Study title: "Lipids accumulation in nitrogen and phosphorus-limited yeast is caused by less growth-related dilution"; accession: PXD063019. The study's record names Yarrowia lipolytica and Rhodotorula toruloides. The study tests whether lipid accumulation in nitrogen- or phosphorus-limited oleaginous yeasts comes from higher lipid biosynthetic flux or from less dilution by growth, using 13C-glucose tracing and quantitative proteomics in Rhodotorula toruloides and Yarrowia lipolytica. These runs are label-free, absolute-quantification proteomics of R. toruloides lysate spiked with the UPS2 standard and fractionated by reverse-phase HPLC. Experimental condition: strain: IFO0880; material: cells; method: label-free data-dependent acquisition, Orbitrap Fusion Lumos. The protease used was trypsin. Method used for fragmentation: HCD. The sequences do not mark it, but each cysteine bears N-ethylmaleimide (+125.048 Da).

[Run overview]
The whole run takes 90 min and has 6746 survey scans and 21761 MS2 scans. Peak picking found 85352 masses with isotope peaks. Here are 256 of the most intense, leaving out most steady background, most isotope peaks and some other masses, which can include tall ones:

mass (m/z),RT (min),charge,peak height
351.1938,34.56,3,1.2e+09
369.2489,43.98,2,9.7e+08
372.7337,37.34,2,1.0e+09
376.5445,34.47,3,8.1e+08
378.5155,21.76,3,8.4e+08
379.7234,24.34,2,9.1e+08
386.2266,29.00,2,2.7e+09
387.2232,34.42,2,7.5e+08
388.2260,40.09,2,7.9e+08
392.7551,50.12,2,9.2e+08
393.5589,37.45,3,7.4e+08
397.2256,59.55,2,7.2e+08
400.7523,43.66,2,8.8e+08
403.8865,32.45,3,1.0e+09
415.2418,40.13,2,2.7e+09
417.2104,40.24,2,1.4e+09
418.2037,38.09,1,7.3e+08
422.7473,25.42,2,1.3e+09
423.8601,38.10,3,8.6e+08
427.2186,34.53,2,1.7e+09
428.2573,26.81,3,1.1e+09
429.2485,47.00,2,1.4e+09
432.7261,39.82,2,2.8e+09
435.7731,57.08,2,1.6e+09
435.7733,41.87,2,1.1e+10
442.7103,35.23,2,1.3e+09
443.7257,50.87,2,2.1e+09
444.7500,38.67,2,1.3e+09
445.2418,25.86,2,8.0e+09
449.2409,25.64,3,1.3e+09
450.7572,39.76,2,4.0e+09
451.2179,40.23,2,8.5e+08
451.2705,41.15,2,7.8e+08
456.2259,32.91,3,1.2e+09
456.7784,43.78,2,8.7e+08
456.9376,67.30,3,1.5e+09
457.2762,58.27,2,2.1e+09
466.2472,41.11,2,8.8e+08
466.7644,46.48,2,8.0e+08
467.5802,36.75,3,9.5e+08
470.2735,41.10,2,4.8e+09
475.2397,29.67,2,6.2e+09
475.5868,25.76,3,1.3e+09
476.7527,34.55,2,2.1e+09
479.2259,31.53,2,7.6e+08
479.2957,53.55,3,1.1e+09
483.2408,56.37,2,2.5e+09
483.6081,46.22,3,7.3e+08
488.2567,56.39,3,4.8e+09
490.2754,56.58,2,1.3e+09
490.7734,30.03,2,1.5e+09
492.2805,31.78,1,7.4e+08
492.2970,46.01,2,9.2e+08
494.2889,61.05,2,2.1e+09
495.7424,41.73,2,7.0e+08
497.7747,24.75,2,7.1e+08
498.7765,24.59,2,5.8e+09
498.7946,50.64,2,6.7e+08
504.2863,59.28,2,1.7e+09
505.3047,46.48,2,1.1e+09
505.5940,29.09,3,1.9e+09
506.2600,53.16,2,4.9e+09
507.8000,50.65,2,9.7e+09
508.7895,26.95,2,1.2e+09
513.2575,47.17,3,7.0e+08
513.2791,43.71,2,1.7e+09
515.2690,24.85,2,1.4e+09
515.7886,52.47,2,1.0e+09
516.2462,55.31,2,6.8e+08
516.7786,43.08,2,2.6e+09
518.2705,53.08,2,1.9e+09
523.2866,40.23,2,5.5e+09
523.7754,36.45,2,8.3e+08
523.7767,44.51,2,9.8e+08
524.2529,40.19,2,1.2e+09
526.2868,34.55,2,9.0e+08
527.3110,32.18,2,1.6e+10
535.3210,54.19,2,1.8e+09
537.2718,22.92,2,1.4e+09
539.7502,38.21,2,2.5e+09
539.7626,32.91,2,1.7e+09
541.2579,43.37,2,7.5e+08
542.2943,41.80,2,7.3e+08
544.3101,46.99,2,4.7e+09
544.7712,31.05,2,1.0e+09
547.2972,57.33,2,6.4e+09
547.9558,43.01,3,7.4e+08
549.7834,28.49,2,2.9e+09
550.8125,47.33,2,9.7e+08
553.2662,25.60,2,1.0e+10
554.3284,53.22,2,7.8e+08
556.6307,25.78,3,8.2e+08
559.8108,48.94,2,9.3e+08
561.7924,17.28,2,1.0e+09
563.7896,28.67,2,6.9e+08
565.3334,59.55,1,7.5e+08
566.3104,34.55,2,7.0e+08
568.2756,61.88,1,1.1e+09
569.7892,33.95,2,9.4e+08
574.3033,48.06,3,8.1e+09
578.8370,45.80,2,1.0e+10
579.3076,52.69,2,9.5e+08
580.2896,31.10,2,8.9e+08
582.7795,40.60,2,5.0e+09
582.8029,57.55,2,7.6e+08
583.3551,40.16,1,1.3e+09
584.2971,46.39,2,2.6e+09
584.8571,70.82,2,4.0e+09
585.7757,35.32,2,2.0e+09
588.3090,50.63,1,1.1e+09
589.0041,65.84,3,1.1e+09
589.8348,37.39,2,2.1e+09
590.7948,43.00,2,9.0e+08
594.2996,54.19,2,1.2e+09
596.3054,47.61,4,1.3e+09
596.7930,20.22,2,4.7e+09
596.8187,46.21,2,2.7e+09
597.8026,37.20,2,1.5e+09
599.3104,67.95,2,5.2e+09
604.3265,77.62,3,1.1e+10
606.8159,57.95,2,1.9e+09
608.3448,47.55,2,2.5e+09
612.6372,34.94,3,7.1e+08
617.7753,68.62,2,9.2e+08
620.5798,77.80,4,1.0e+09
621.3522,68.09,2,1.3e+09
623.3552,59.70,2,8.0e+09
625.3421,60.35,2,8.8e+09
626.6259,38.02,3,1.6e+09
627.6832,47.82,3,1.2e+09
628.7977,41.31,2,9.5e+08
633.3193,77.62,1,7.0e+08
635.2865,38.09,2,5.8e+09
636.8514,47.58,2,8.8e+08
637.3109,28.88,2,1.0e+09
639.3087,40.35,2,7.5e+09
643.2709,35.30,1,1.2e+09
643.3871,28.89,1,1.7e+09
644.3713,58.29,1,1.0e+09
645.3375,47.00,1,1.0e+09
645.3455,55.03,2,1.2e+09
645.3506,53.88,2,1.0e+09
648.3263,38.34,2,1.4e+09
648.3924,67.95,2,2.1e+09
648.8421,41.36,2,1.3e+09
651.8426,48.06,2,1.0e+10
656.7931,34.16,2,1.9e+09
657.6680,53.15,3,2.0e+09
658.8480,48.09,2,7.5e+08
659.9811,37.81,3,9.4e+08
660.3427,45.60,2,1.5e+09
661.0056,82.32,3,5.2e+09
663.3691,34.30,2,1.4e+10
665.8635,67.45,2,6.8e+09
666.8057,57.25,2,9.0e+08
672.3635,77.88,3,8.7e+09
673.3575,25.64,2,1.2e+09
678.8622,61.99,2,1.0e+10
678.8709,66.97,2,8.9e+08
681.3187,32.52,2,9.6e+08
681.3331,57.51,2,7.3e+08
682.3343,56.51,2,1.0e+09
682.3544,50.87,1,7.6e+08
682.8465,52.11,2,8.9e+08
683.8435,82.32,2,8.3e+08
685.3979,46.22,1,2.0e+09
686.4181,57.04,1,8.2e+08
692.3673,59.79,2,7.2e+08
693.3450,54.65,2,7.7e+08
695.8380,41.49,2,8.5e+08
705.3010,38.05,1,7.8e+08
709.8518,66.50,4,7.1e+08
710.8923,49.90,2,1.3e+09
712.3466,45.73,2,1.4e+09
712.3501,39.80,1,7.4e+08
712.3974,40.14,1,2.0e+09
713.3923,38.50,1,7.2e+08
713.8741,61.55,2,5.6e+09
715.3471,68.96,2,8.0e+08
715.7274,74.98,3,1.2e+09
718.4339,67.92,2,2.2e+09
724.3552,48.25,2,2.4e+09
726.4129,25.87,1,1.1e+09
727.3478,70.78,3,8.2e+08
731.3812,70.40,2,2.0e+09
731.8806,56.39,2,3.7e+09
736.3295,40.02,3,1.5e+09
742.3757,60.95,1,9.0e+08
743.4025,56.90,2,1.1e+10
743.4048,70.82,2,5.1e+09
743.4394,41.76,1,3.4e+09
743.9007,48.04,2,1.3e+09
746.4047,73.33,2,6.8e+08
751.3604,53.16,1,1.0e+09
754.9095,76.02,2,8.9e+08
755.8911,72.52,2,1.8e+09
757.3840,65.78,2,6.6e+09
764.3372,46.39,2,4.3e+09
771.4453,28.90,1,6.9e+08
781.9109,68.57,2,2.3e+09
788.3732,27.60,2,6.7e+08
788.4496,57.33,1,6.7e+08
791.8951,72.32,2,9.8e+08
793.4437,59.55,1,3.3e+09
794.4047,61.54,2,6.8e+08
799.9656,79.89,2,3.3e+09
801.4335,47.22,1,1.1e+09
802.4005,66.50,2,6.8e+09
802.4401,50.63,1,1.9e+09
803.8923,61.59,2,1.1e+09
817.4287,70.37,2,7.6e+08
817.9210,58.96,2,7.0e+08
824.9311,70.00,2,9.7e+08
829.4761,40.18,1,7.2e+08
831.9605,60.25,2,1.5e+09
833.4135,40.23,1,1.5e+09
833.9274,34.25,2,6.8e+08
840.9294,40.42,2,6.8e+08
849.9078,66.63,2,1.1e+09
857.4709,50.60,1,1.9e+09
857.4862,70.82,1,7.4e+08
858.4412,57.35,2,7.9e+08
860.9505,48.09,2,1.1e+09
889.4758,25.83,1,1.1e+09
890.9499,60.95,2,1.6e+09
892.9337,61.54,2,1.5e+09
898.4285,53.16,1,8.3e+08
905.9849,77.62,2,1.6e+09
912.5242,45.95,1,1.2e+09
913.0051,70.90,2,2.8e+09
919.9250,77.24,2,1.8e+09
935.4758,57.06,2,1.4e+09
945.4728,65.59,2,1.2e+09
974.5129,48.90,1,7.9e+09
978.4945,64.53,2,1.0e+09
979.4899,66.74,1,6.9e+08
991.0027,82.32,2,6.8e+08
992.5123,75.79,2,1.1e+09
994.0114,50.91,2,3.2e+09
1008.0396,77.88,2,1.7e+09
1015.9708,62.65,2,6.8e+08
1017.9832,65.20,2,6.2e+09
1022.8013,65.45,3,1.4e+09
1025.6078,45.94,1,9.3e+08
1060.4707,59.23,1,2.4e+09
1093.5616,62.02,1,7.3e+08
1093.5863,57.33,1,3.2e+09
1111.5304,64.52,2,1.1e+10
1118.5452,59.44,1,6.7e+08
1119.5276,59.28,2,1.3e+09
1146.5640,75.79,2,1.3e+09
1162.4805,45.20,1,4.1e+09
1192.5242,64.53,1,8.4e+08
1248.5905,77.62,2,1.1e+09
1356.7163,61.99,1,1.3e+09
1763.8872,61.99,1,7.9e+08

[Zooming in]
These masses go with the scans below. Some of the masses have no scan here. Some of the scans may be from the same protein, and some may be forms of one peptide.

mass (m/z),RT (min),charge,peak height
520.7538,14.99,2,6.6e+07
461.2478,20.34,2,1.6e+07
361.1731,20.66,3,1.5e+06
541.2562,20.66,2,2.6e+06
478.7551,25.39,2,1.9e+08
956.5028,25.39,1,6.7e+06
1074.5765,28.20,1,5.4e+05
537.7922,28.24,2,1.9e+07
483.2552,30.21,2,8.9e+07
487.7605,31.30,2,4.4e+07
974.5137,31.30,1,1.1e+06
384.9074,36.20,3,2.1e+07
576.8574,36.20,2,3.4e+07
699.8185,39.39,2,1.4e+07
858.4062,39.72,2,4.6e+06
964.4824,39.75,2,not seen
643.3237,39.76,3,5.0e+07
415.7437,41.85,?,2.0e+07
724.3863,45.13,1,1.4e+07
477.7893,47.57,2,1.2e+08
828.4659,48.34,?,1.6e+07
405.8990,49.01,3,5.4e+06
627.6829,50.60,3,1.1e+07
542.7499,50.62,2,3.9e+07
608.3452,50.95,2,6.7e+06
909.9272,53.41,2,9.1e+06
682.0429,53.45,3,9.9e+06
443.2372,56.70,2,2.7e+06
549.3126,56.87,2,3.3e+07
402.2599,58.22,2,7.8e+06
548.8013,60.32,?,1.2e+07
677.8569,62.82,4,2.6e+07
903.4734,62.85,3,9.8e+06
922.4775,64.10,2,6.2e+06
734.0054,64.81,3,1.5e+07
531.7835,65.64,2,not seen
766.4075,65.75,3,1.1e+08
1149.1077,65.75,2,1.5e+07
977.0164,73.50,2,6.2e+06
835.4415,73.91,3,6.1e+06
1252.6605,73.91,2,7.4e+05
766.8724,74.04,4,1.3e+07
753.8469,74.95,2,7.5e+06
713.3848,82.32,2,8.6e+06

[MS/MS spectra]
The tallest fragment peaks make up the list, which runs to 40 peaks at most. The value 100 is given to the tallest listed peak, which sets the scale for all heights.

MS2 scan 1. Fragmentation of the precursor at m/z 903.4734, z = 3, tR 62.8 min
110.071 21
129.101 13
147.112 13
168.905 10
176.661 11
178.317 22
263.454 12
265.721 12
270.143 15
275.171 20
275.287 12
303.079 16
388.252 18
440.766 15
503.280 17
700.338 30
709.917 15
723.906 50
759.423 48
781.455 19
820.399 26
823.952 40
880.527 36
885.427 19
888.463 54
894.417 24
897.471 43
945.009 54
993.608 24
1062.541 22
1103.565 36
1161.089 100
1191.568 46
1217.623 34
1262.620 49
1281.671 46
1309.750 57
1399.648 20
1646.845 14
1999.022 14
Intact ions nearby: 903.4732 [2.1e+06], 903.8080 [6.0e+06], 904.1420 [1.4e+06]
Identified fragments: 147.11: y1 +K, 275.17: y2 +Q, 388.25: y3 +L, 503.28: y4 +D, 820.40: y7 +STE, 1062.54: y9 +EI, 1191.57: y10 +E, 1262.62: y11 +A, 1399.65: y12 +H, 700.34: y12++, 781.46: b7, 880.53: b8 +V, 440.77: b8++, 993.61: b9 +I, 1309.75: b12 +STQ, 723.91: b13++ +H, 759.42: b14++ +A, 823.95: b15++ +E, 888.46: b16++ +E, 945.01: b17++ +I, 1103.57: b20++ +STE, 1161.09: b21++ +D, 1217.62: b22++ +L, 1281.67: b23++ +Q, 129.10: y1-H2O, 897.47: precursor-H2O+++, 110.07: immonium H
Matches:
  PLRVDTVVISTQHAEEISTEDLQK: confident

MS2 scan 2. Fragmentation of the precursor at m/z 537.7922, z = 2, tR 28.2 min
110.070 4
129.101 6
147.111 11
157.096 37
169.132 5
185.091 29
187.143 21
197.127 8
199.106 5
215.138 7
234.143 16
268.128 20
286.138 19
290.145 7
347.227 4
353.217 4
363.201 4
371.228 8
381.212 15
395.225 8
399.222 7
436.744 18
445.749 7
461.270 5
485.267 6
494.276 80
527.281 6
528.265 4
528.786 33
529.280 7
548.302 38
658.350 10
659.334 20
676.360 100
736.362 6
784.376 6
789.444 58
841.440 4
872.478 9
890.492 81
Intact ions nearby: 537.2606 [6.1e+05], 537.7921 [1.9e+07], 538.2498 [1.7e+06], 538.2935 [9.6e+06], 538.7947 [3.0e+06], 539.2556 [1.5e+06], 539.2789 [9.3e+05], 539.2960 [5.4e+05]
Identified fragments: 147.11: y1 +K, 234.14: y2 +S, 347.23: y3 +L, 461.27: y4 +N, 548.30: y5 +S, 676.36: y6 +Q, 789.44: y7 +I, 395.23: y7++, 890.49: y8 +T, 445.75: y8++, 494.28: y9++ +P, 185.09: b2 +SP, 286.14: b3 +T, 399.22: b4 +I, 527.28: b5 +Q, 841.44: b8 +SNL, 129.10: y1-H2O, 658.35: y6-H2O, 659.33: y6-NH3, 872.48: y8-H2O, 436.74: y8-H2O++, 485.27: y9-H2O++, 268.13: b3-H2O, 381.21: b4-H2O, 157.10: a2, 371.23: a4, 528.79: precursor-H2O++, 529.28: precursor-NH3++, 187.14: internal-TI-CO, 197.13: internal-TI-H2O, 199.11: internal-PT, 215.14: internal-TI
Matches:
  SPTIQSNLSK: confident

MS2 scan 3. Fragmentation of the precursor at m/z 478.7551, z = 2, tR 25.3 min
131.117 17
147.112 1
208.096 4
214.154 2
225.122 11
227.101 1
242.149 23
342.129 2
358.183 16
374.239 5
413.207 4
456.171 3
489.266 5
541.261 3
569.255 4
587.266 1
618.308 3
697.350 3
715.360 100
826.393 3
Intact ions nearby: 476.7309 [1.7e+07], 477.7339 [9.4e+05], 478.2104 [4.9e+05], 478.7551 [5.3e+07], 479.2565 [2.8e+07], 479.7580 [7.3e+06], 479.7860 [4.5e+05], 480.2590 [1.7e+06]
Identified fragments: 147.11: y1 +K, 374.24: y4 +GGI, 489.27: y5 +D, 618.31: y6 +E, 715.36: y7 +P, 358.18: y7++, 242.15: b2 +LQ, 697.35: y7-H2O, 826.39: y8-NH3, 413.21: y8-H2O++, 225.12: b2-NH3, 214.15: a2, 227.10: internal-PE, 342.13: internal-PED, 456.17: internal-PEDGG, 569.26: internal-PEDGGI
Matches:
  LQPEDGGIK: confident

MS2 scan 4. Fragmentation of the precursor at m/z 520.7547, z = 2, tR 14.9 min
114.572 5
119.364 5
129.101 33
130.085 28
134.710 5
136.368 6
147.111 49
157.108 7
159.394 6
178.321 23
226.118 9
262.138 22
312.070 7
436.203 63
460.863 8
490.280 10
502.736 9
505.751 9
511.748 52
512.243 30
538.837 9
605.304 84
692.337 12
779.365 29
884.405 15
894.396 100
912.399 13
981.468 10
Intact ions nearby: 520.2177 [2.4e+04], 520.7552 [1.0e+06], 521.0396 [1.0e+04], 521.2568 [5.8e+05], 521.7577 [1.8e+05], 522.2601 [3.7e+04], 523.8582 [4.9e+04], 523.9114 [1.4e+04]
Identified fragments: 147.11: y1 +K, 262.14: y2 +D, 436.20: y4 +SS, 884.41: y8, 490.28: b4, 605.30: b5 +D, 692.34: b6 +S, 779.37: b7 +S, 894.40: b8 +D, 129.10: y1-H2O, 130.09: y1-NH3, 511.75: precursor-H2O++, 512.24: precursor-NH3++
Matches:
  RIGYDSSDK: confident

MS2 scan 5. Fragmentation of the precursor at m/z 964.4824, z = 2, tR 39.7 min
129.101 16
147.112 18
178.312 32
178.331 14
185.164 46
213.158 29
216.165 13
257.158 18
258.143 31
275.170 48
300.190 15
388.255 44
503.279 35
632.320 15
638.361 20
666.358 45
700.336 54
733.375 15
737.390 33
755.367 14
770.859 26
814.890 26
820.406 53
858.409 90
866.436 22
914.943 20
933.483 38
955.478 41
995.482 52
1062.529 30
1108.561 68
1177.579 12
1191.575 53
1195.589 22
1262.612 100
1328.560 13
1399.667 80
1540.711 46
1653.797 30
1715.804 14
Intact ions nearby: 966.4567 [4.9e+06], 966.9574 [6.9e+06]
Relative to scan 1, this peptide measures about 780.45 Da lighter. Recurring here: that scan's y3, y4, y7, y9, y10, y11, y12 and y12++. Moved by the same mass, divided by the ion's charge: scan 1's b9 to 213.16 (b2 here), b21++ to 770.86 (b14++ here).
Identified fragments: 147.11: y1 +K, 275.17: y2 +Q, 388.26: y3 +L, 503.28: y4 +D, 632.32: y5 +E, 733.38: y6 +T, 820.41: y7 +S, 933.48: y8 +I, 1062.53: y9 +E, 1191.58: y10 +E, 1262.61: y11 +A, 1399.67: y12 +H, 700.34: y12++, 814.89: y14++ +TQ, 1715.80: y15 +S, 858.41: y15++, 914.94: y16++ +I, 213.16: b2 +VI, 300.19: b3 +S, 666.36: b6 +TQH, 737.39: b7 +A, 866.44: b8 +E, 995.48: b9 +E, 1108.56: b10 +I, 1195.59: b11 +S, 1540.71: b14 +TED, 770.86: b14++, 1653.80: b15 +L, 129.10: y1-H2O, 257.16: y2-H2O, 258.14: y2-NH3, 755.37: y13-H2O++, 1177.58: b11-H2O, 185.16: a2, 638.36: a6, 955.48: precursor-H2O++
Matches:
  VISTQHAEEISTEDLQK: confident

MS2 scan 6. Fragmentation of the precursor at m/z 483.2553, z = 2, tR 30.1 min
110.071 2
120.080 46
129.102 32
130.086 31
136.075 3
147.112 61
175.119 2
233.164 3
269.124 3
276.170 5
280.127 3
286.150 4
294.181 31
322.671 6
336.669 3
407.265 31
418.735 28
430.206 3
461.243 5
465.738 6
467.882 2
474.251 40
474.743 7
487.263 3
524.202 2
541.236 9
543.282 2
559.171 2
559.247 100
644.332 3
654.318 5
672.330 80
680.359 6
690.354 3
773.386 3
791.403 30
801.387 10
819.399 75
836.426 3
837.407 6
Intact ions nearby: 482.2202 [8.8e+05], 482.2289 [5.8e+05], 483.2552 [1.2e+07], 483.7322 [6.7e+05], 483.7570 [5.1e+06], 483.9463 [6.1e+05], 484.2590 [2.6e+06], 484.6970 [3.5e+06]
Identified fragments: 147.11: y1 +K, 294.18: y2 +F, 407.27: y3 +L, 680.36: y6 +GTD, 418.74: y7++ +R, 286.15: b2 +ER, 559.25: b5 +GTD, 280.13: b5++, 672.33: b6 +L, 336.67: b6++, 819.40: b7 +F, 129.10: y1-H2O, 130.09: y1-NH3, 276.17: y2-H2O, 269.12: b2-NH3, 541.24: b5-H2O, 654.32: b6-H2O, 801.39: b7-H2O, 644.33: a6, 791.40: a7, 474.25: precursor-H2O++, 474.74: precursor-NH3++, 430.21: internal-RGTD, 120.08: immonium F
Matches:
  ERGTDLFK: fairly confident

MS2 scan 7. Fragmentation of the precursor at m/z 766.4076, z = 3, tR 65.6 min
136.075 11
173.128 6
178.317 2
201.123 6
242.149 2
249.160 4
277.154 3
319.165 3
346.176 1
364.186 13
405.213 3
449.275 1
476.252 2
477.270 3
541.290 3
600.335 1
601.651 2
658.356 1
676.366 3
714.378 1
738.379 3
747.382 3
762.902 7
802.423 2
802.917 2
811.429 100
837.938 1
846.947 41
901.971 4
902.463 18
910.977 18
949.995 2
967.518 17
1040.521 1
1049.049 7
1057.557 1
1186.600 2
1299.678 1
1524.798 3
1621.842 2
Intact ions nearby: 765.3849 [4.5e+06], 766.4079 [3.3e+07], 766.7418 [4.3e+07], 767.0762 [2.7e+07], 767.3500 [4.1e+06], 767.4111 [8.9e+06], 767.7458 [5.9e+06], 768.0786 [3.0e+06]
Identified fragments: 600.34: y5, 1057.56: y9, 1186.60: y10 +E, 1299.68: y11 +L, 714.38: y12++ +Q, 1524.80: y13 +P, 762.90: y13++, 1621.84: y14 +P, 811.43: y14++, 846.95: y15++ +A, 910.98: y16++ +Q, 967.52: y17++ +L, 1049.05: y18++ +Y, 201.12: b2 +SL, 364.19: b3 +Y, 477.27: b4 +L, 676.37: b6 +QA, 802.42: y14-H2O++, 802.92: y14-NH3++, 837.94: y15-H2O++, 901.97: y16-H2O++, 902.46: y16-NH3++, 346.18: b3-H2O, 658.36: b6-H2O, 173.13: a2, 449.28: a4, 242.15: internal-LQ, 249.16: internal-LY-CO, 277.15: internal-LY, 405.21: internal-YLQ, 476.25: internal-YLQA, 136.08: immonium Y
Matches:
  SLYLQAPPQLEEATRPNLEK: confident

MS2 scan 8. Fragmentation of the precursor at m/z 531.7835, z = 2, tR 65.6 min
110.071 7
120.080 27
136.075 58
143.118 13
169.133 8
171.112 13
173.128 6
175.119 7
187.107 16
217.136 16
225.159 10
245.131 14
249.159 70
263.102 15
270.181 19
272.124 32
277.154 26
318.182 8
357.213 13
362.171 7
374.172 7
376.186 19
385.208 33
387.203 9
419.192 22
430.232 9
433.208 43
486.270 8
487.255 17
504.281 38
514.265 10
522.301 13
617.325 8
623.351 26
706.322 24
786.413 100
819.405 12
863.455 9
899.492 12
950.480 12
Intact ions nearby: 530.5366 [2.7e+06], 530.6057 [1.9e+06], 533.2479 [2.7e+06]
Identified fragments: 175.12: y1 +R, 522.30: y4 +FSL, 623.35: y5 +T, 786.41: y6 +Y, 899.49: y7 +L, 277.15: b2 +YL, 249.16: a2, 120.08: immonium F, 136.08: immonium Y
Matches:
  YLYTFSLR: confident

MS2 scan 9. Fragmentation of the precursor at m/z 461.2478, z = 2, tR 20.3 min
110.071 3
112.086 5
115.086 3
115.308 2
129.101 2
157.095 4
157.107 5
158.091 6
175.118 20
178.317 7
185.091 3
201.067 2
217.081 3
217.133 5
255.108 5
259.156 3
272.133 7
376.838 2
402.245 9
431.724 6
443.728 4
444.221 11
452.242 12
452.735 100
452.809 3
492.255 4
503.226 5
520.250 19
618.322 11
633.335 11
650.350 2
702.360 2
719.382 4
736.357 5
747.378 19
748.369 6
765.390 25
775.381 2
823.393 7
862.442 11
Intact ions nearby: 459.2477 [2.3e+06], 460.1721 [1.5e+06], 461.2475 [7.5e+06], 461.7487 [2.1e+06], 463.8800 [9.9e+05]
Identified fragments: 175.12: y1 +R, 402.25: y3 +LN, 618.32: y5 +SE, 765.39: y6 +F, 520.25: b4, 633.34: b5 +L, 747.38: b6 +N, 157.11: y1-H2O, 158.09: y1-NH3, 272.13: y2-NH3, 748.37: y6-NH3, 503.23: b4-NH3, 492.26: a4, 719.38: a6, 452.24: precursor-H2O++, 452.74: precursor-NH3++, 217.08: internal-SE, 112.09: immonium R-NH3
Matches:
  RFSELNR: leaning
  RSFELNR: doubtful
The fragments do not clearly separate these candidates.

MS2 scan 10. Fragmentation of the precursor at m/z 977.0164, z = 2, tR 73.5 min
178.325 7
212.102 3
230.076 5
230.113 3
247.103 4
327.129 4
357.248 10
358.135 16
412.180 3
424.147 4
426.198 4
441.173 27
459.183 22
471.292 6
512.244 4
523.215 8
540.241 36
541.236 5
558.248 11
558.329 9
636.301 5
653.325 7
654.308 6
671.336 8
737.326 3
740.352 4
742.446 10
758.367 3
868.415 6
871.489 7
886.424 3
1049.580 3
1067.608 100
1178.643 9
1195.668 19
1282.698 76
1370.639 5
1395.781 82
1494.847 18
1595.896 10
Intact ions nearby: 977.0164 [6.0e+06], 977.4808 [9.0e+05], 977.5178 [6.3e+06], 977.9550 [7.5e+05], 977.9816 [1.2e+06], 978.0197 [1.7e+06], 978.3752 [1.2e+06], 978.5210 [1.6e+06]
Identified fragments: none made
Matches: not identified

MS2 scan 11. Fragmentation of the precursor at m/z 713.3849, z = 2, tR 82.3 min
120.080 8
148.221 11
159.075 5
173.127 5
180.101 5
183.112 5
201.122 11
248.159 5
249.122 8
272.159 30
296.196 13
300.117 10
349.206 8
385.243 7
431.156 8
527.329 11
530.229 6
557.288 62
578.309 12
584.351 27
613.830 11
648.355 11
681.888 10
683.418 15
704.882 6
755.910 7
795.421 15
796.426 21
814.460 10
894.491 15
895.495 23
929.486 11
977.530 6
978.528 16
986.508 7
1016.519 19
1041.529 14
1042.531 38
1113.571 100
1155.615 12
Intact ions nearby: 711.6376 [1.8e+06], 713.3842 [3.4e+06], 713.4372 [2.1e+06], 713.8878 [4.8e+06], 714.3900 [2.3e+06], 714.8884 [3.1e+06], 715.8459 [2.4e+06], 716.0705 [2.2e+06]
Identified fragments: 248.16: y2 +TK, 349.21: y3 +T, 648.36: y6 +GEI, 795.42: y7 +F, 894.49: y8 +V, 1041.53: y9 +M[+15.9949], 159.08: b2 +TG, 272.16: b3 +L, 385.24: b4 +I, 977.53: y9-CH4SO, 704.88: precursor-NH3++, 120.08: immonium F
Matches:
  TGLIM[+15.9949]VFGEITTK: confident

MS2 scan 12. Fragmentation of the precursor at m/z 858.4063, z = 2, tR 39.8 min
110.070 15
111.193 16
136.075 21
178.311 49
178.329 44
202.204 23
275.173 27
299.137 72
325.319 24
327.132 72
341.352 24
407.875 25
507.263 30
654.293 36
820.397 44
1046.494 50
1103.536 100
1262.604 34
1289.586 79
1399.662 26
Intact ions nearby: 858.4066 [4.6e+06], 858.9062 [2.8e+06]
Against scan 5, the neutral mass is about 212.15 Da lighter. Recurring here: that scan's y2, y7, y11 and y12. Moved by the same mass: scan 5's b8 to 654.29 (b6 here).
Identified fragments: 275.17: y2 +QK, 820.40: y7, 1262.60: y11, 1399.66: y12 +H, 654.29: b6, 299.14: b3-H2O, 110.07: immonium H
Matches:
  STQHAEEISTEDLQK: fairly confident

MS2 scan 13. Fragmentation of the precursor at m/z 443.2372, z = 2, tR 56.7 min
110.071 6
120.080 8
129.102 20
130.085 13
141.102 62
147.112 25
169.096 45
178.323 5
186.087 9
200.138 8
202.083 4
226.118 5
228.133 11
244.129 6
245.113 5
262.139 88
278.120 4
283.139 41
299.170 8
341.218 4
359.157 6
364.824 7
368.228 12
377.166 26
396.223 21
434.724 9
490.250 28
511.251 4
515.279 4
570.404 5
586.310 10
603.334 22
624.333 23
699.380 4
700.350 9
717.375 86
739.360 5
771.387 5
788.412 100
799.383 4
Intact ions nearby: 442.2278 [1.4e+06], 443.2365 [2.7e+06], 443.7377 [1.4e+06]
Identified fragments: 147.11: y1 +K, 262.14: y2 +D, 377.17: y3 +D, 490.25: y4 +L, 603.33: y5 +L, 717.38: y6 +N, 788.41: y7 +A, 169.10: b2 +PA, 283.14: b3 +N, 396.22: b4 +L, 624.33: b6 +LD, 739.36: b7 +D, 129.10: y1-H2O, 130.09: y1-NH3, 244.13: y2-H2O, 245.11: y2-NH3, 359.16: y3-H2O, 586.31: y5-NH3, 700.35: y6-NH3, 771.39: y7-NH3, 141.10: a2, 368.23: a4, 434.72: precursor-NH3++, 186.09: internal-AN, 200.14: internal-NL-CO, 228.13: internal-NL, 299.17: internal-ANL, 341.22: internal-NLL
Matches:
  PANLLDDK: confident

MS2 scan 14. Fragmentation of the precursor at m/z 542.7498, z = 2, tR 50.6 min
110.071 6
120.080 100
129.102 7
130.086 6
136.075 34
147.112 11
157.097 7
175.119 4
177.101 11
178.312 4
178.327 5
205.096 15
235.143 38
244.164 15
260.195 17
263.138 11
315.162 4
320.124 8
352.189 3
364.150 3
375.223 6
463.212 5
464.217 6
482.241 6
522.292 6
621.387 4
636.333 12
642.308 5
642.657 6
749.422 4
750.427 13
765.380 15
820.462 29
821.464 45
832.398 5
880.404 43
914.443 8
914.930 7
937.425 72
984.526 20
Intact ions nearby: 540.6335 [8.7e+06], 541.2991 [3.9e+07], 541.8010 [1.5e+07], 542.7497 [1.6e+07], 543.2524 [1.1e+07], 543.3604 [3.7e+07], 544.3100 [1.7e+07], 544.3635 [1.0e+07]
Identified fragments: 147.11: y1 +K, 260.20: y2 +L, 375.22: y3 +D, 522.29: y4 +F, 636.33: y5 +N, 765.38: y6 +E, 880.40: y7 +D, 937.43: y8 +G, 205.10: b2 +FG, 320.12: b3 +D, 129.10: y1-H2O, 130.09: y1-NH3, 177.10: a2, 120.08: immonium F
Matches:
  FGDENFDLK: confident

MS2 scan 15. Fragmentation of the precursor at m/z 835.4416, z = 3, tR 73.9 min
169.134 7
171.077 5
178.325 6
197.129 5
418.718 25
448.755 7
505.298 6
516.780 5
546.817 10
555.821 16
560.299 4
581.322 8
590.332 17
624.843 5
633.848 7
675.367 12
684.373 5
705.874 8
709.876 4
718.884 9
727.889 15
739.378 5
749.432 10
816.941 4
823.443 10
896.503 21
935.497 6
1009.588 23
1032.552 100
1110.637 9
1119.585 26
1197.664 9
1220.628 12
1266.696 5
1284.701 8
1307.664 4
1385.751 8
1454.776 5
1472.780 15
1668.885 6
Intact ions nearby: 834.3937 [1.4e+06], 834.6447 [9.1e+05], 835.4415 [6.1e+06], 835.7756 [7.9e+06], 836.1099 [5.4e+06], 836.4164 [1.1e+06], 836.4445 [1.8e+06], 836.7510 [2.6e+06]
Identified fragments: 739.38: y7, 418.72: y8++ +P, 935.50: y9 +V, 1032.55: y10 +P, 516.78: y10++, 1119.59: y11 +S, 560.30: y11++, 1220.63: y12 +T, 1307.66: y13 +S, 749.43: b7, 896.50: b8 +F, 448.76: b8++, 1009.59: b9 +I, 505.30: b9++, 1110.64: b10 +T, 555.82: b10++, 1197.66: b11 +S, 1284.70: b12 +S, 1385.75: b13 +T, 1472.78: b14 +S, 546.82: b10-H2O++, 590.33: b11-H2O++, 1266.70: b12-H2O, 633.85: b12-H2O++, 684.37: b13-H2O++, 1454.78: b14-H2O, 727.89: b14-H2O++, 169.13: internal-PV-CO, 197.13: internal-PV
Matches:
  RPLPLGDFITSSTSPVPSAATYAR: fairly confident

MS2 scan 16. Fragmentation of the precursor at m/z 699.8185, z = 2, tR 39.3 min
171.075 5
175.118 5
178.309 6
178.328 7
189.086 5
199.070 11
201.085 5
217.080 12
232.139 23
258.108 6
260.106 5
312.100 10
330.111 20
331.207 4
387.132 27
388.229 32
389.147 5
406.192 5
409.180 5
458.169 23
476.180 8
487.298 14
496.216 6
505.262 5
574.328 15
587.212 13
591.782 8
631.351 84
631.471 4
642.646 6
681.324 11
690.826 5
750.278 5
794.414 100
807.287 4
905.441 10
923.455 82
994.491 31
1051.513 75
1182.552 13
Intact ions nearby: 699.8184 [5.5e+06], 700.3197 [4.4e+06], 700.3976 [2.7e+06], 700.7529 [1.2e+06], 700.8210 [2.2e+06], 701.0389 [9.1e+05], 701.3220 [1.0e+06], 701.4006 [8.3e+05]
Identified fragments: 175.12: y1 +R, 232.14: y2 +G, 331.21: y3 +V, 388.23: y4 +G, 487.30: y5 +V, 574.33: y6 +S, 631.35: y7 +G, 794.41: y8 +Y, 923.46: y9 +E, 994.49: y10 +A, 1051.51: y11 +G, 1182.55: y12 +M, 591.78: y12++, 217.08: b2 +ES, 476.18: b5 +MGA, 905.44: y9-H2O, 199.07: b2-H2O, 330.11: b3-H2O, 387.13: b4-H2O, 458.17: b5-H2O, 587.21: b6-H2O, 750.28: b7-H2O, 807.29: b8-H2O, 189.09: a2, 201.09: internal-AE, 258.11: internal-GAE, 260.11: internal-MGA, 389.15: internal-MGAE
Matches:
  ESMGAEYGSVGVGR: confident

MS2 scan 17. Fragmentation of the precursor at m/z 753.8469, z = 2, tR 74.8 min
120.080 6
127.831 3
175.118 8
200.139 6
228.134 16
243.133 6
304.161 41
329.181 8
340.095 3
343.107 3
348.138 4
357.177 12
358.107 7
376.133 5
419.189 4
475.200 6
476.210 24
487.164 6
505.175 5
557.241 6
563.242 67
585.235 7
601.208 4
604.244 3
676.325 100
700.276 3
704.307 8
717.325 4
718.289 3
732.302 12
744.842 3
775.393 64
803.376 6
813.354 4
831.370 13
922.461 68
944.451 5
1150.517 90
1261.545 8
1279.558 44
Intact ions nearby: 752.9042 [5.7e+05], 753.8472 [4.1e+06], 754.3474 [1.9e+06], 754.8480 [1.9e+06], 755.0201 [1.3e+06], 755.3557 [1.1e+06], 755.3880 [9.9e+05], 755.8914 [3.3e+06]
Identified fragments: 175.12: y1 +R, 304.16: y2 +E, 419.19: y3 +D, 476.21: y4 +G, 563.24: y5 +S, 676.33: y6 +L, 775.39: y7 +V, 922.46: y8 +F, 1150.52: y9 +C, 1279.56: y10 +E, 228.13: b3 +GGI, 357.18: b4 +E, 585.24: b5 +C, 732.30: b6 +F, 831.37: b7 +V, 944.45: b8 +L, 1261.55: y10-H2O, 813.35: b7-H2O, 200.14: a3, 329.18: a4, 557.24: a5, 704.31: a6, 803.38: a7, 744.84: precursor-H2O++, 243.13: internal-IE, 340.10: internal-EC-H2O, 348.14: internal-CF-CO, 358.11: internal-EC, 376.13: internal-CF, 475.20: internal-CFV, 487.16: internal-ECF-H2O, 505.18: internal-ECF, 604.24: internal-ECFV, 120.08: immonium F
Matches:
  GGIECFVLSGDER: confident

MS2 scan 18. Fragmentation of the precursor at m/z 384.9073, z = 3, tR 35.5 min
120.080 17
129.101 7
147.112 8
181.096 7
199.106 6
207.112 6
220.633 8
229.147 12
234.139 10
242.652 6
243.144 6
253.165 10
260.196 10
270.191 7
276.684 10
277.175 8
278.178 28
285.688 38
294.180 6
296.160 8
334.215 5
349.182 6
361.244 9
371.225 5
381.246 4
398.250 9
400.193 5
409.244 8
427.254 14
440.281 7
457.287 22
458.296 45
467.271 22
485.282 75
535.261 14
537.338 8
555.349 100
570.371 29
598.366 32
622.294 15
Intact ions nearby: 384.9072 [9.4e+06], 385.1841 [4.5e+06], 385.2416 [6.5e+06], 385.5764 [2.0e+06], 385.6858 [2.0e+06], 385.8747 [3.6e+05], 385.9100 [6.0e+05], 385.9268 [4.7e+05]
Identified fragments: 147.11: y1 +K, 260.20: y2 +L, 361.24: y3 +T, 458.30: y4 +P, 555.35: y5 +P, 278.18: y5++, 270.19: b2 +LR, 398.25: b3 +Q, 485.28: b4 +S, 243.14: b4++, 598.37: b5 +L, 129.10: y1-H2O, 440.28: y4-H2O, 537.34: y5-H2O, 253.17: b2-NH3, 467.27: b4-H2O, 234.14: b4-H2O++, 457.29: a4, 570.37: a5, 181.10: internal-PT-H2O, 199.11: internal-PT, 296.16: internal-PPT, 409.24: internal-LPPT
Matches:
  LRQSLPPTLK: confident

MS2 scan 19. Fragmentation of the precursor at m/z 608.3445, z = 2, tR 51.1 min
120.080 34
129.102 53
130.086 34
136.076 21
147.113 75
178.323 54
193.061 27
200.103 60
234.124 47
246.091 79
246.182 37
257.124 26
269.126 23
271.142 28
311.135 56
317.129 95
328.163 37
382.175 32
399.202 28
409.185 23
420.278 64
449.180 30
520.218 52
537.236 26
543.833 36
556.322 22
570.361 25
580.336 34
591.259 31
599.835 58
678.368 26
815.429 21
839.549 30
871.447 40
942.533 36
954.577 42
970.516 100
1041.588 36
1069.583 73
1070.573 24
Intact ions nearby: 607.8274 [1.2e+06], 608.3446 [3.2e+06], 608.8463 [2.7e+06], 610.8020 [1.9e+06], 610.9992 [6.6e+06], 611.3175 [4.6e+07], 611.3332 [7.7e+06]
Identified fragments: 147.11: y1 +K, 246.18: y2 +V, 570.36: y6, 839.55: y8 +LR, 420.28: y8++, 954.58: y9 +D, 871.45: b8, 970.52: b9 +V, 1069.58: b10 +V, 129.10: y1-H2O, 130.09: y1-NH3, 234.12: a2, 1041.59: a10, 599.84: precursor-NH3++, 120.08: immonium F
Matches:
  NFDLRPGAVVK: confident

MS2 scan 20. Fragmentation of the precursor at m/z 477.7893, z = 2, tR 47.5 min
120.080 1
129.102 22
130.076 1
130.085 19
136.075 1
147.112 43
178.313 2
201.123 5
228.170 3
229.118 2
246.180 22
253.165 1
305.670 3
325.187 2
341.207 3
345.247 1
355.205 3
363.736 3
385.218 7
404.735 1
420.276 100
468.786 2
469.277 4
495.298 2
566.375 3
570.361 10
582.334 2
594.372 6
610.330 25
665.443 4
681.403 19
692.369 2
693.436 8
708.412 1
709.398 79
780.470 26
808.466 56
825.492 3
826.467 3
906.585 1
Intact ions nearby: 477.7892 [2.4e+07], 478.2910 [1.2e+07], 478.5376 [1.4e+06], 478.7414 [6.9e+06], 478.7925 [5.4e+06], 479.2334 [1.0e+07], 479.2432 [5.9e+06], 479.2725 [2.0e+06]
Compared with scan 19, this peptide measures about 261.11 Da lighter. Shared peaks include that scan's y1, y2, y6 and y8++. Shifted by that mass: scan 19's b8 to 610.33 (b6 here), b9 to 709.40 (b7 here), b10 to 808.47 (b8 here).
Identified fragments: 147.11: y1 +K, 246.18: y2 +V, 345.25: y3 +V, 570.36: y6 +PGA, 363.74: y7++ +R, 420.28: y8++ +L, 229.12: b2 +DL, 385.22: b3 +R, 610.33: b6 +PGA, 305.67: b6++, 709.40: b7 +V, 355.21: b7++, 808.47: b8 +V, 404.74: b8++, 129.10: y1-H2O, 130.09: y1-NH3, 228.17: y2-H2O, 692.37: b7-NH3, 201.12: a2, 582.33: a6, 681.40: a7, 780.47: a8, 468.79: precursor-H2O++, 469.28: precursor-NH3++, 325.19: internal-PGAV
Matches:
  DLRPGAVVK: confident

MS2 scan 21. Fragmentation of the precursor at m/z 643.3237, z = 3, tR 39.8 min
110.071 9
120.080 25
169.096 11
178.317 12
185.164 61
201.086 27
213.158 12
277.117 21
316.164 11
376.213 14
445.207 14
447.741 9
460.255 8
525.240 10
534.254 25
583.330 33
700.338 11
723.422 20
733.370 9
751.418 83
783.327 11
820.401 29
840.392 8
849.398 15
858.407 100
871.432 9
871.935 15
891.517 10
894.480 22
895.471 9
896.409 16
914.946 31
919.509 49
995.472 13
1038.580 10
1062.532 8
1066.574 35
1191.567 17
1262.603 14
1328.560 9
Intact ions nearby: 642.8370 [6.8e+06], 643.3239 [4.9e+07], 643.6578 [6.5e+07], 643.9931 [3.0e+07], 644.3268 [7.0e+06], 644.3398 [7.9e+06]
The same neutral mass as scan 5, in a different charge state and at about the same time. Shared peaks include that scan's y6, y7, y9, y10, y11, y12++, y15++ and y16++.
Identified fragments: 733.37: y6, 820.40: y7 +S, 1062.53: y9 +EI, 1191.57: y10 +E, 1262.60: y11 +A, 700.34: y12++ +H, 858.41: y15++ +STQ, 914.95: y16++ +I, 213.16: b2 +VI, 995.47: b9, 849.40: b8-NH3, 185.16: a2, 110.07: immonium H
Matches:
  VISTQHAEEISTEDLQK: confident

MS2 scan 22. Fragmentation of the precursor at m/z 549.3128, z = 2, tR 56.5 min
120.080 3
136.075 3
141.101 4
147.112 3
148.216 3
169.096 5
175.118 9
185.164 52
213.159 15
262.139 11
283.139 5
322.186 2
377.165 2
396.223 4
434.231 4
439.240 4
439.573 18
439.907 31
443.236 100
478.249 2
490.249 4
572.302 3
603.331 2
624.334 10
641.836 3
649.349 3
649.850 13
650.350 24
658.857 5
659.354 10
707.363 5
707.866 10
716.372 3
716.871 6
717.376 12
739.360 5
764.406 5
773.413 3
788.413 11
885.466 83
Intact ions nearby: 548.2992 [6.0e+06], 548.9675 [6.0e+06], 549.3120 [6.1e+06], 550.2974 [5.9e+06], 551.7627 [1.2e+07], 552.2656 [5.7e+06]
Compared with scan 13, this peptide measures about 212.15 Da heavier. The peaks in common include that scan's y1, y2, y3, y4, y5, y6 and y7.
Identified fragments: 147.11: y1 +K, 262.14: y2 +D, 377.17: y3 +D, 490.25: y4 +L, 603.33: y5 +L, 717.38: y6 +N, 788.41: y7 +A, 885.47: y8 +P, 443.24: y8++, 213.16: b2 +VI, 434.23: y8-H2O++, 185.16: a2, 141.10: internal-PA-CO, 169.10: internal-PA, 283.14: internal-PAN, 396.22: internal-IPAN, 624.33: internal-PANLLD
Matches:
  VIPANLLDDK: confident

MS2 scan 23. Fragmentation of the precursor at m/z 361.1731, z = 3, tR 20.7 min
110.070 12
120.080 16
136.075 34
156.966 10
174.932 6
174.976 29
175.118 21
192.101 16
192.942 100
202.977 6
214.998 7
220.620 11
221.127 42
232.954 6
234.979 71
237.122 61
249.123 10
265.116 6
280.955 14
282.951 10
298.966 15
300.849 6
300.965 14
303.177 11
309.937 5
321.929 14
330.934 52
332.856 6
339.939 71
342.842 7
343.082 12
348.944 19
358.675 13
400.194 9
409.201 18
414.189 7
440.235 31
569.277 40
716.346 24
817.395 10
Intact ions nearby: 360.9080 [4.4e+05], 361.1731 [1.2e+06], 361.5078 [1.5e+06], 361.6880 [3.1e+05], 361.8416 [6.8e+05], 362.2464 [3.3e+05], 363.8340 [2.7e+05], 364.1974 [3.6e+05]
Identified fragments: 175.12: y1 +R, 303.18: y2 +Q, 440.24: y3 +H, 220.62: y3++, 569.28: y4 +E, 716.35: y5 +F, 358.68: y5++, 817.40: y6 +T, 409.20: y6++, 265.12: b2 +TY, 400.19: y6-H2O++, 237.12: a2, 110.07: immonium H, 120.08: immonium F, 136.08: immonium Y
Matches:
  TYTFEHQR: confident

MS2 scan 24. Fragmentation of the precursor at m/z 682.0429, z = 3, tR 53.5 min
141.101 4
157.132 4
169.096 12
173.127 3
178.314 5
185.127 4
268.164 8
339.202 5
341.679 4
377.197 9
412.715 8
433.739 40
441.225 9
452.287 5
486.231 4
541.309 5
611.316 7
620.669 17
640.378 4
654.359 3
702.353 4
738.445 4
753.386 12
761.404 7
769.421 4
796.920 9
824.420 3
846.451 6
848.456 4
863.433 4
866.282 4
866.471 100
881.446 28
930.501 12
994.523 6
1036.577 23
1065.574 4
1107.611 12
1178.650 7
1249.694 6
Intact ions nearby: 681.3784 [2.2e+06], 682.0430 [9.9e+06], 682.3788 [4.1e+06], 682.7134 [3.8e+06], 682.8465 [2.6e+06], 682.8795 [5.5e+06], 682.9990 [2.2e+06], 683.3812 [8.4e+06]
Identified fragments: 541.31: y5, 640.38: y6 +V, 769.42: y7 +E, 433.74: y8++ +P, 1036.58: y10 +GI, 1107.61: y11 +A, 1249.69: y13 +AA, 761.40: y17++, 796.92: y18++ +A, 846.45: y19++ +V, 930.50: y21++ +PA, 620.67: y21+++, 185.13: b2 +LA, 452.29: b5 +PAV, 866.47: b11, 1065.57: b14 +AAG, 1178.65: b15 +I, 848.46: b11-H2O, 157.13: a2, 141.10: internal-AP-CO, 169.10: internal-AP, 268.16: internal-PAV, 339.20: internal-APAV
Matches:
  LAPAVAGSGAAAAGIPEVHASVK: confident

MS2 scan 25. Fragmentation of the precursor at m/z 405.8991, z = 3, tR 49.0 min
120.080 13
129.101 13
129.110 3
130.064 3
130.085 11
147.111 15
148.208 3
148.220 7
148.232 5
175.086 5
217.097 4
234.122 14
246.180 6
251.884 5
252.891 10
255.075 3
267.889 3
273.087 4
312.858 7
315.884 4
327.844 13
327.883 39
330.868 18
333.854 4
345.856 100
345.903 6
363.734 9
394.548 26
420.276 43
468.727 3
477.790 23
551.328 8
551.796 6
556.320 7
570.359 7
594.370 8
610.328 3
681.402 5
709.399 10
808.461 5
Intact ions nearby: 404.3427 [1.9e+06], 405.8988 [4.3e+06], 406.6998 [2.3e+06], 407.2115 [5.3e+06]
The same neutral mass as scan 19, at another charge, but 2 min earlier. The peaks in common include that scan's y1, y2, y6 and y8++.
Identified fragments: 147.11: y1 +K, 246.18: y2 +V, 570.36: y6, 363.73: y7++ +R, 420.28: y8++ +L, 477.79: y9++ +D, 551.33: y10++ +F, 129.10: y1-H2O, 130.09: y1-NH3, 234.12: a2, 120.08: immonium F
Matches:
  NFDLRPGAVVK: confident

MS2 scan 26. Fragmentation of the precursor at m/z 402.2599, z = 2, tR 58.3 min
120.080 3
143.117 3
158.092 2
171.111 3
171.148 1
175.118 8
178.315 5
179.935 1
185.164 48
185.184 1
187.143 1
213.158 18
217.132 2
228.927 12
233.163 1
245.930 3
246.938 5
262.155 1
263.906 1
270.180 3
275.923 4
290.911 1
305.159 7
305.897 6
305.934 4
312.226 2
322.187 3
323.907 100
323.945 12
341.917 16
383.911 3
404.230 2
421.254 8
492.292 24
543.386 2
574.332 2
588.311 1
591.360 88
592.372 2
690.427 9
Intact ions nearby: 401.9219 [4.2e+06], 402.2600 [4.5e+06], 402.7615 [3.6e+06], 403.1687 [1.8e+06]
Identified fragments: 175.12: y1 +R, 322.19: y2 +F, 421.25: y3 +V, 492.29: y4 +A, 591.36: y5 +V, 690.43: y6 +V, 213.16: b2 +LV, 312.23: b3 +V, 158.09: y1-NH3, 305.16: y2-NH3, 404.23: y3-NH3, 574.33: y5-NH3, 185.16: a2, 143.12: internal-VA-CO, 171.11: internal-VA, 270.18: internal-VVA, 120.08: immonium F
Matches:
  LVVAVFR: confident

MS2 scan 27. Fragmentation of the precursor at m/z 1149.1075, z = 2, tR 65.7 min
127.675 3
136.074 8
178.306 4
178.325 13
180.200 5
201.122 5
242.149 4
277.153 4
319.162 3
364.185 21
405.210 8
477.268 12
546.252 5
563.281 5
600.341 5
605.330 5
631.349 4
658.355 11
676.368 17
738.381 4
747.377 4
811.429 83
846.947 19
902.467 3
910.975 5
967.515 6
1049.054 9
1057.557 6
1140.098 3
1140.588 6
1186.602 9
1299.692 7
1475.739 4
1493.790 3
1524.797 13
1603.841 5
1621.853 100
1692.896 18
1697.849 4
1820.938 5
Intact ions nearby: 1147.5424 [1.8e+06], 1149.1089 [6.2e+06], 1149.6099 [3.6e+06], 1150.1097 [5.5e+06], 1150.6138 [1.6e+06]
Same neutral mass as scan 7, at another charge and at about the same time. The peaks in common include that scan's y11, y13, y14, y14++, y15++, y16++, y17++ and y18++.
Identified fragments: 600.34: y5, 1057.56: y9, 1186.60: y10 +E, 1299.69: y11 +L, 1524.80: y13 +PQ, 1621.85: y14 +P, 811.43: y14++, 1692.90: y15 +A, 846.95: y15++, 1820.94: y16 +Q, 910.98: y16++, 967.52: y17++ +L, 1049.05: y18++ +Y, 201.12: b2 +SL, 364.19: b3 +Y, 477.27: b4 +L, 605.33: b5 +Q, 676.37: b6 +A, 1603.84: y14-H2O, 902.47: y16-NH3++, 658.36: b6-H2O, 1140.10: precursor-H2O++, 1140.59: precursor-NH3++, 242.15: internal-LQ, 277.15: internal-LY, 405.21: internal-YLQ, 136.07: immonium Y
Matches:
  SLYLQAPPQLEEATRPNLEK: confident

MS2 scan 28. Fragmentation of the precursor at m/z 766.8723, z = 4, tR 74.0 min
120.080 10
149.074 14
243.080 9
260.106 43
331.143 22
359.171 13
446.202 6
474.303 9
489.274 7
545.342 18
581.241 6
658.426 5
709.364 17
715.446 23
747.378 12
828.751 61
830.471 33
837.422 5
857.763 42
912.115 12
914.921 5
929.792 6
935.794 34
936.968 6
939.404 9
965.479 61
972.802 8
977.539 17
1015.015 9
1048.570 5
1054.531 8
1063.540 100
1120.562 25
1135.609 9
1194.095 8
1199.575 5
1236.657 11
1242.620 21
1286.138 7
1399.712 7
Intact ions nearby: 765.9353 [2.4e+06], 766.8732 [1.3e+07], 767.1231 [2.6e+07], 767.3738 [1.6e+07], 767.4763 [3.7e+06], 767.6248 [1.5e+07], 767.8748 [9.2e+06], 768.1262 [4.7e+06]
Identified fragments: 474.30: y4, 545.34: y5 +A, 658.43: y6 +L, 715.45: y7 +G, 830.47: y8 +N[+0.9840], 977.54: y9 +F, 489.27: y9++, 1048.57: y10 +A, 1135.61: y11 +S, 1236.66: y12 +T, 1399.71: y13 +Y, 837.42: y15++ +HH, 936.97: y17++ +AQ, 965.48: y18++ +G, 1015.02: y19++ +V, 1063.54: y20++ +P, 709.36: y20+++, 1120.56: y21++ +N, 747.38: y21+++, 1194.10: y22++ +F, 1242.62: y23++ +P, 828.75: y23+++, 1286.14: y24++ +S, 857.76: y24+++, 912.12: y25+++ +Y, 935.79: y26+++ +A, 260.11: b2 +MQ, 331.14: b3 +A, 581.24: b5 +YS, 939.40: b8 +PFN, 914.92: b16++, 1054.53: y20-H2O++, 243.08: b2-NH3, 359.17: internal-PFN, 446.20: internal-SPFN, 120.08: immonium F
Matches:
  MQAYSPFNPVGAQHHYTSAFN[+0.9840]GLASIVR: confident

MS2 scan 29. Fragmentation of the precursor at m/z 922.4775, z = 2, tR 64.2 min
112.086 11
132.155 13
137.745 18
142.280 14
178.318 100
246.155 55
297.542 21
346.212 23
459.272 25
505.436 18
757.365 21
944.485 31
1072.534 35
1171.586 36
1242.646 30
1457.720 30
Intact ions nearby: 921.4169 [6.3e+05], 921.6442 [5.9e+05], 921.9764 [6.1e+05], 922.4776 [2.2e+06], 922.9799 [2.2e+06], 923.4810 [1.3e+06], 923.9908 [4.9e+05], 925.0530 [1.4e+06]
Identified fragments: 459.27: y5, 944.49: y9, 1072.53: y10 +Q, 1171.59: y11 +V, 1242.65: y12 +A, 1457.72: y14 +SQ, 112.09: immonium R-NH3
Matches:
  TTALSQAVQEQLDGAGVR: fairly confident

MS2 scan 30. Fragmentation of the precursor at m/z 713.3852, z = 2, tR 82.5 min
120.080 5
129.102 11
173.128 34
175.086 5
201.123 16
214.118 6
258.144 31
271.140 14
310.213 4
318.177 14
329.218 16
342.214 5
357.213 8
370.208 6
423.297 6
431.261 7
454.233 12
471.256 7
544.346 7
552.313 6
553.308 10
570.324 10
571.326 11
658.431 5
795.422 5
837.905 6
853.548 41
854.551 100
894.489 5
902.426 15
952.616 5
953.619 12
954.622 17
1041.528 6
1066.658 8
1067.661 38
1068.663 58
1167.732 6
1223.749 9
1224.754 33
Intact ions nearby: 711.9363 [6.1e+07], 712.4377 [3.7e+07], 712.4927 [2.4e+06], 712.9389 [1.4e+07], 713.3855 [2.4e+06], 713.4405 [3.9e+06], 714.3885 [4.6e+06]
Same precursor as scan 11 and at about the same time. Shared peaks include scan 11's y7, y8 and y9.
Identified fragments: 795.42: y7, 894.49: y8 +V, 1041.53: y9 +M[+15.9949], 129.10: y1-H2O, 120.08: immonium F
Matches:
  TGLIM[+15.9949]VFGEITTK: fairly confident
Likely co-fragmented peptide: SLGVNVPVILIGNK, charge 2, m/z 711.94; its peaks: 201.12: b2, 258.14: b3, 318.18: y3, 357.21: b4, 431.26: y4, 471.26: b5, 544.35: y5, 570.32: b6, 853.55: y8, 952.62: y9, 1066.66: y10

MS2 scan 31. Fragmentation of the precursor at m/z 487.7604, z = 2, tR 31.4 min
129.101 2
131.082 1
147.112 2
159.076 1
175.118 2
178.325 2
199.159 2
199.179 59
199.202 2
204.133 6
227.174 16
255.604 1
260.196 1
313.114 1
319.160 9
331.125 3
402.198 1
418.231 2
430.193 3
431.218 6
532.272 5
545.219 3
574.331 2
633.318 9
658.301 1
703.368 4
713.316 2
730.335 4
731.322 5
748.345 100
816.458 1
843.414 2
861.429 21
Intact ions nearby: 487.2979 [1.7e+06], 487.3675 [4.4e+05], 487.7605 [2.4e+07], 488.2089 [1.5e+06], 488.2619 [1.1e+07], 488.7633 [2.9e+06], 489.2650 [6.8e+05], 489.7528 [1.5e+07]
Identified fragments: 147.11: y1 +K, 204.13: y2 +G, 319.16: y3 +D, 748.35: y8, 861.43: y9 +I, 431.22: y9++, 227.17: b2 +LI, 129.10: y1-H2O, 730.34: y8-H2O, 731.32: y8-NH3, 843.41: y9-H2O, 199.18: a2, 131.08: internal-AS-CO, 159.08: internal-AS, 331.13: internal-ASDG
Matches:
  LIEAAASDGK: fairly confident

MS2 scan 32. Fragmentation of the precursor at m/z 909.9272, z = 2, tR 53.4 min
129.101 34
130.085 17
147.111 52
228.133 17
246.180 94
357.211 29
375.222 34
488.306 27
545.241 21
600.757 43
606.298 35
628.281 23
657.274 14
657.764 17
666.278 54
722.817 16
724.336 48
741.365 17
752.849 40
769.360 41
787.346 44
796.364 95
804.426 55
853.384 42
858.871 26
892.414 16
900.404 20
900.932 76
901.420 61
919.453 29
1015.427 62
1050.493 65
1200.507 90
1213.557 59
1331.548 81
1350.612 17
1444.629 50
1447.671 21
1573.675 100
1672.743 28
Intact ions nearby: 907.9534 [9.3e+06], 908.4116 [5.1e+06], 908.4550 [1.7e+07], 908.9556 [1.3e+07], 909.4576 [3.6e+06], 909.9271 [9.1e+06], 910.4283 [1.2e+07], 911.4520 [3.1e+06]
Identified fragments: none made
Matches: unidentified

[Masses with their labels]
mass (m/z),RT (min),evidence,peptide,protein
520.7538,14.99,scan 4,RIGYDSSDK,S-adenosylmethionine synthase (A0A2T0A9U3)
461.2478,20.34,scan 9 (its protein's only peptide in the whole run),RFSELNR (uncertain),"cysteine synthase (A0A0K3CAU2), if the peptide is right (rests on one peptide)"
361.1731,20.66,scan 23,TYTFEHQR,NEDD8-activating enzyme E1 catalytic subunit (A0A0K3C7L6)
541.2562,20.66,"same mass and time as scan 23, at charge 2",TYTFEHQR,NEDD8-activating enzyme E1 catalytic subunit (A0A0K3C7L6)
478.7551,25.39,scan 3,LQPEDGGIK,peptidylprolyl isomerase (A0A0K3C6W1)
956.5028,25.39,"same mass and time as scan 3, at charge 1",LQPEDGGIK,peptidylprolyl isomerase (A0A0K3C6W1)
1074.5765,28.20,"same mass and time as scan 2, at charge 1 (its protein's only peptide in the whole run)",SPTIQSNLSK,Uncharacterized protein (A0A0K3CDS5) (rests on one peptide)
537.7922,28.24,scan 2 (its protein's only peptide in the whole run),SPTIQSNLSK,Uncharacterized protein (A0A0K3CDS5) (rests on one peptide)
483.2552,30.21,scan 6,ERGTDLFK,peptidylprolyl isomerase (A0A0K3C6W1)
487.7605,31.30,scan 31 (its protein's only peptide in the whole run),LIEAAASDGK,Proteophosphoglycan 5 (A0A0K3C8Y4) (rests on one peptide)
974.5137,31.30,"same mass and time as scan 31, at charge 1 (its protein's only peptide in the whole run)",LIEAAASDGK,Proteophosphoglycan 5 (A0A0K3C8Y4) (rests on one peptide)
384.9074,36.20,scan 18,LRQSLPPTLK,Ribosomal protein L38e (A0A511KK78)
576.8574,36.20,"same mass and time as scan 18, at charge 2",LRQSLPPTLK,Ribosomal protein L38e (A0A511KK78)
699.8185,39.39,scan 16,ESMGAEYGSVGVGR,Endonuclease/exonuclease/phosphatase (A0A2T0AH83)
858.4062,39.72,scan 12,STQHAEEISTEDLQK,S-adenosylmethionine synthase (A0A2T0A9U3)
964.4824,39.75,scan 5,VISTQHAEEISTEDLQK,S-adenosylmethionine synthase (A0A2T0A9U3)
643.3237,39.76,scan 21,VISTQHAEEISTEDLQK,S-adenosylmethionine synthase (A0A2T0A9U3)
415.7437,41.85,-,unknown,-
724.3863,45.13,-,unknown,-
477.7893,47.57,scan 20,DLRPGAVVK,S-adenosylmethionine synthase (A0A2T0A9U3)
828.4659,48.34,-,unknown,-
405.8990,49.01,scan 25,NFDLRPGAVVK,S-adenosylmethionine synthase (A0A2T0A9U3)
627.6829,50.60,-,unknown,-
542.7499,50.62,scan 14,FGDENFDLK,peptidylprolyl isomerase (A0A0K3C6W1)
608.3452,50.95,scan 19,NFDLRPGAVVK,S-adenosylmethionine synthase (A0A2T0A9U3)
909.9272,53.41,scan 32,unknown,-
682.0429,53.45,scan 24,LAPAVAGSGAAAAGIPEVHASVK,BY PROTMAP: gi|647396241|emb|CDR38265.1| RHTO0S03e07118g1_1 [Rhodosporidium toruloides] (A0A0K3C7A7)
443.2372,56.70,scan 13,PANLLDDK,S-adenosylmethionine synthase (A0A2T0A9U3)
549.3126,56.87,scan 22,VIPANLLDDK,S-adenosylmethionine synthase (A0A2T0A9U3)
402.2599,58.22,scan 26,LVVAVFR,Endonuclease/exonuclease/phosphatase (A0A2T0AH83)
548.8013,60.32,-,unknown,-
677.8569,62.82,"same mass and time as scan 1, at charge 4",PLRVDTVVISTQHAEEISTEDLQK,S-adenosylmethionine synthase (A0A2T0A9U3)
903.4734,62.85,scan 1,PLRVDTVVISTQHAEEISTEDLQK,S-adenosylmethionine synthase (A0A2T0A9U3)
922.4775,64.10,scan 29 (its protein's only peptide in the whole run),TTALSQAVQEQLDGAGVR,BY PROTMAP: gi|342319927|gb|EGU11872.1| LigA [Rhodotorula glutinis ATCC 204091] (A0A0K3CDF2) (rests on one peptide)
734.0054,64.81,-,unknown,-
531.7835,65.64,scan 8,YLYTFSLR,Ribosomal protein L38e (A0A511KK78)
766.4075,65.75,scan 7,SLYLQAPPQLEEATRPNLEK,NEDD8-activating enzyme E1 catalytic subunit (A0A0K3C7L6)
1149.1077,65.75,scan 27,SLYLQAPPQLEEATRPNLEK,NEDD8-activating enzyme E1 catalytic subunit (A0A0K3C7L6)
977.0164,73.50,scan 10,unknown,-
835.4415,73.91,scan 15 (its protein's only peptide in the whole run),RPLPLGDFITSSTSPVPSAATYAR,Autophagy-related protein 4 (A0A2T0AEQ9) (rests on one peptide)
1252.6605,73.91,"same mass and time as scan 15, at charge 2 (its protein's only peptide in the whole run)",RPLPLGDFITSSTSPVPSAATYAR,Autophagy-related protein 4 (A0A2T0AEQ9) (rests on one peptide)
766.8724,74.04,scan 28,MQAYSPFNPVGAQHHYTSAFN[+0.9840]GLASIVR,BY PROTMAP: gi|647396241|emb|CDR38265.1| RHTO0S03e07118g1_1 [Rhodosporidium toruloides] (A0A0K3C7A7)
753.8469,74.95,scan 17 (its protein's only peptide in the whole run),GGIECFVLSGDER,FGENESH: predicted gene_4.104 protein (A0A0K3CD05) (rests on one peptide)
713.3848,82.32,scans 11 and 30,TGLIM[+15.9949]VFGEITTK,S-adenosylmethionine synthase (A0A2T0A9U3)

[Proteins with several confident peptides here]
- Scans 1, 4, 5, 11, 12, 13, 19, 20, 21, 22, 25 and 30: 9 peptides of S-adenosylmethionine synthase (AAT19DRAFT_13771, A0A2T0A9U3). These scans cover residues 91-103, 118-126, 225-248, 258-267 and 382-392 of its 425 residues.
- Scans 3, 6 and 14: 3 peptides of peptidylprolyl isomerase (FGENESH: predicted gene_1.61, A0A0K3C6W1). These scans cover residues 90-98, 213-220 and 340-348 of its 374 residues.
- Scans 7, 23 and 27: 2 peptides of NEDD8-activating enzyme E1 catalytic subunit (FGENESH: predicted gene_1.513, A0A0K3C7L6). These scans cover residues 320-327 and 375-394 of its 426 residues.
- Scans 8 and 18: 2 peptides of Ribosomal protein L38e (Rt10032_c12g4798, A0A511KK78). These scans cover residues 60-67 and 75-84 of its 96 residues.
- Scans 16 and 26: 2 peptides of Endonuclease/exonuclease/phosphatase (AAT19DRAFT_8423, A0A2T0AH83). These scans cover residues 143-156 and 419-425 of its 429 residues.
- Scans 24 and 28: 2 peptides of BY PROTMAP: gi|647396241|emb|CDR38265.1| RHTO0S03e07118g1_1 [Rhodosporidium toruloides] (FGENESH: predicted gene_1.574, A0A0K3C7A7). These scans cover residues 59-81 and 179-206 of its 359 residues.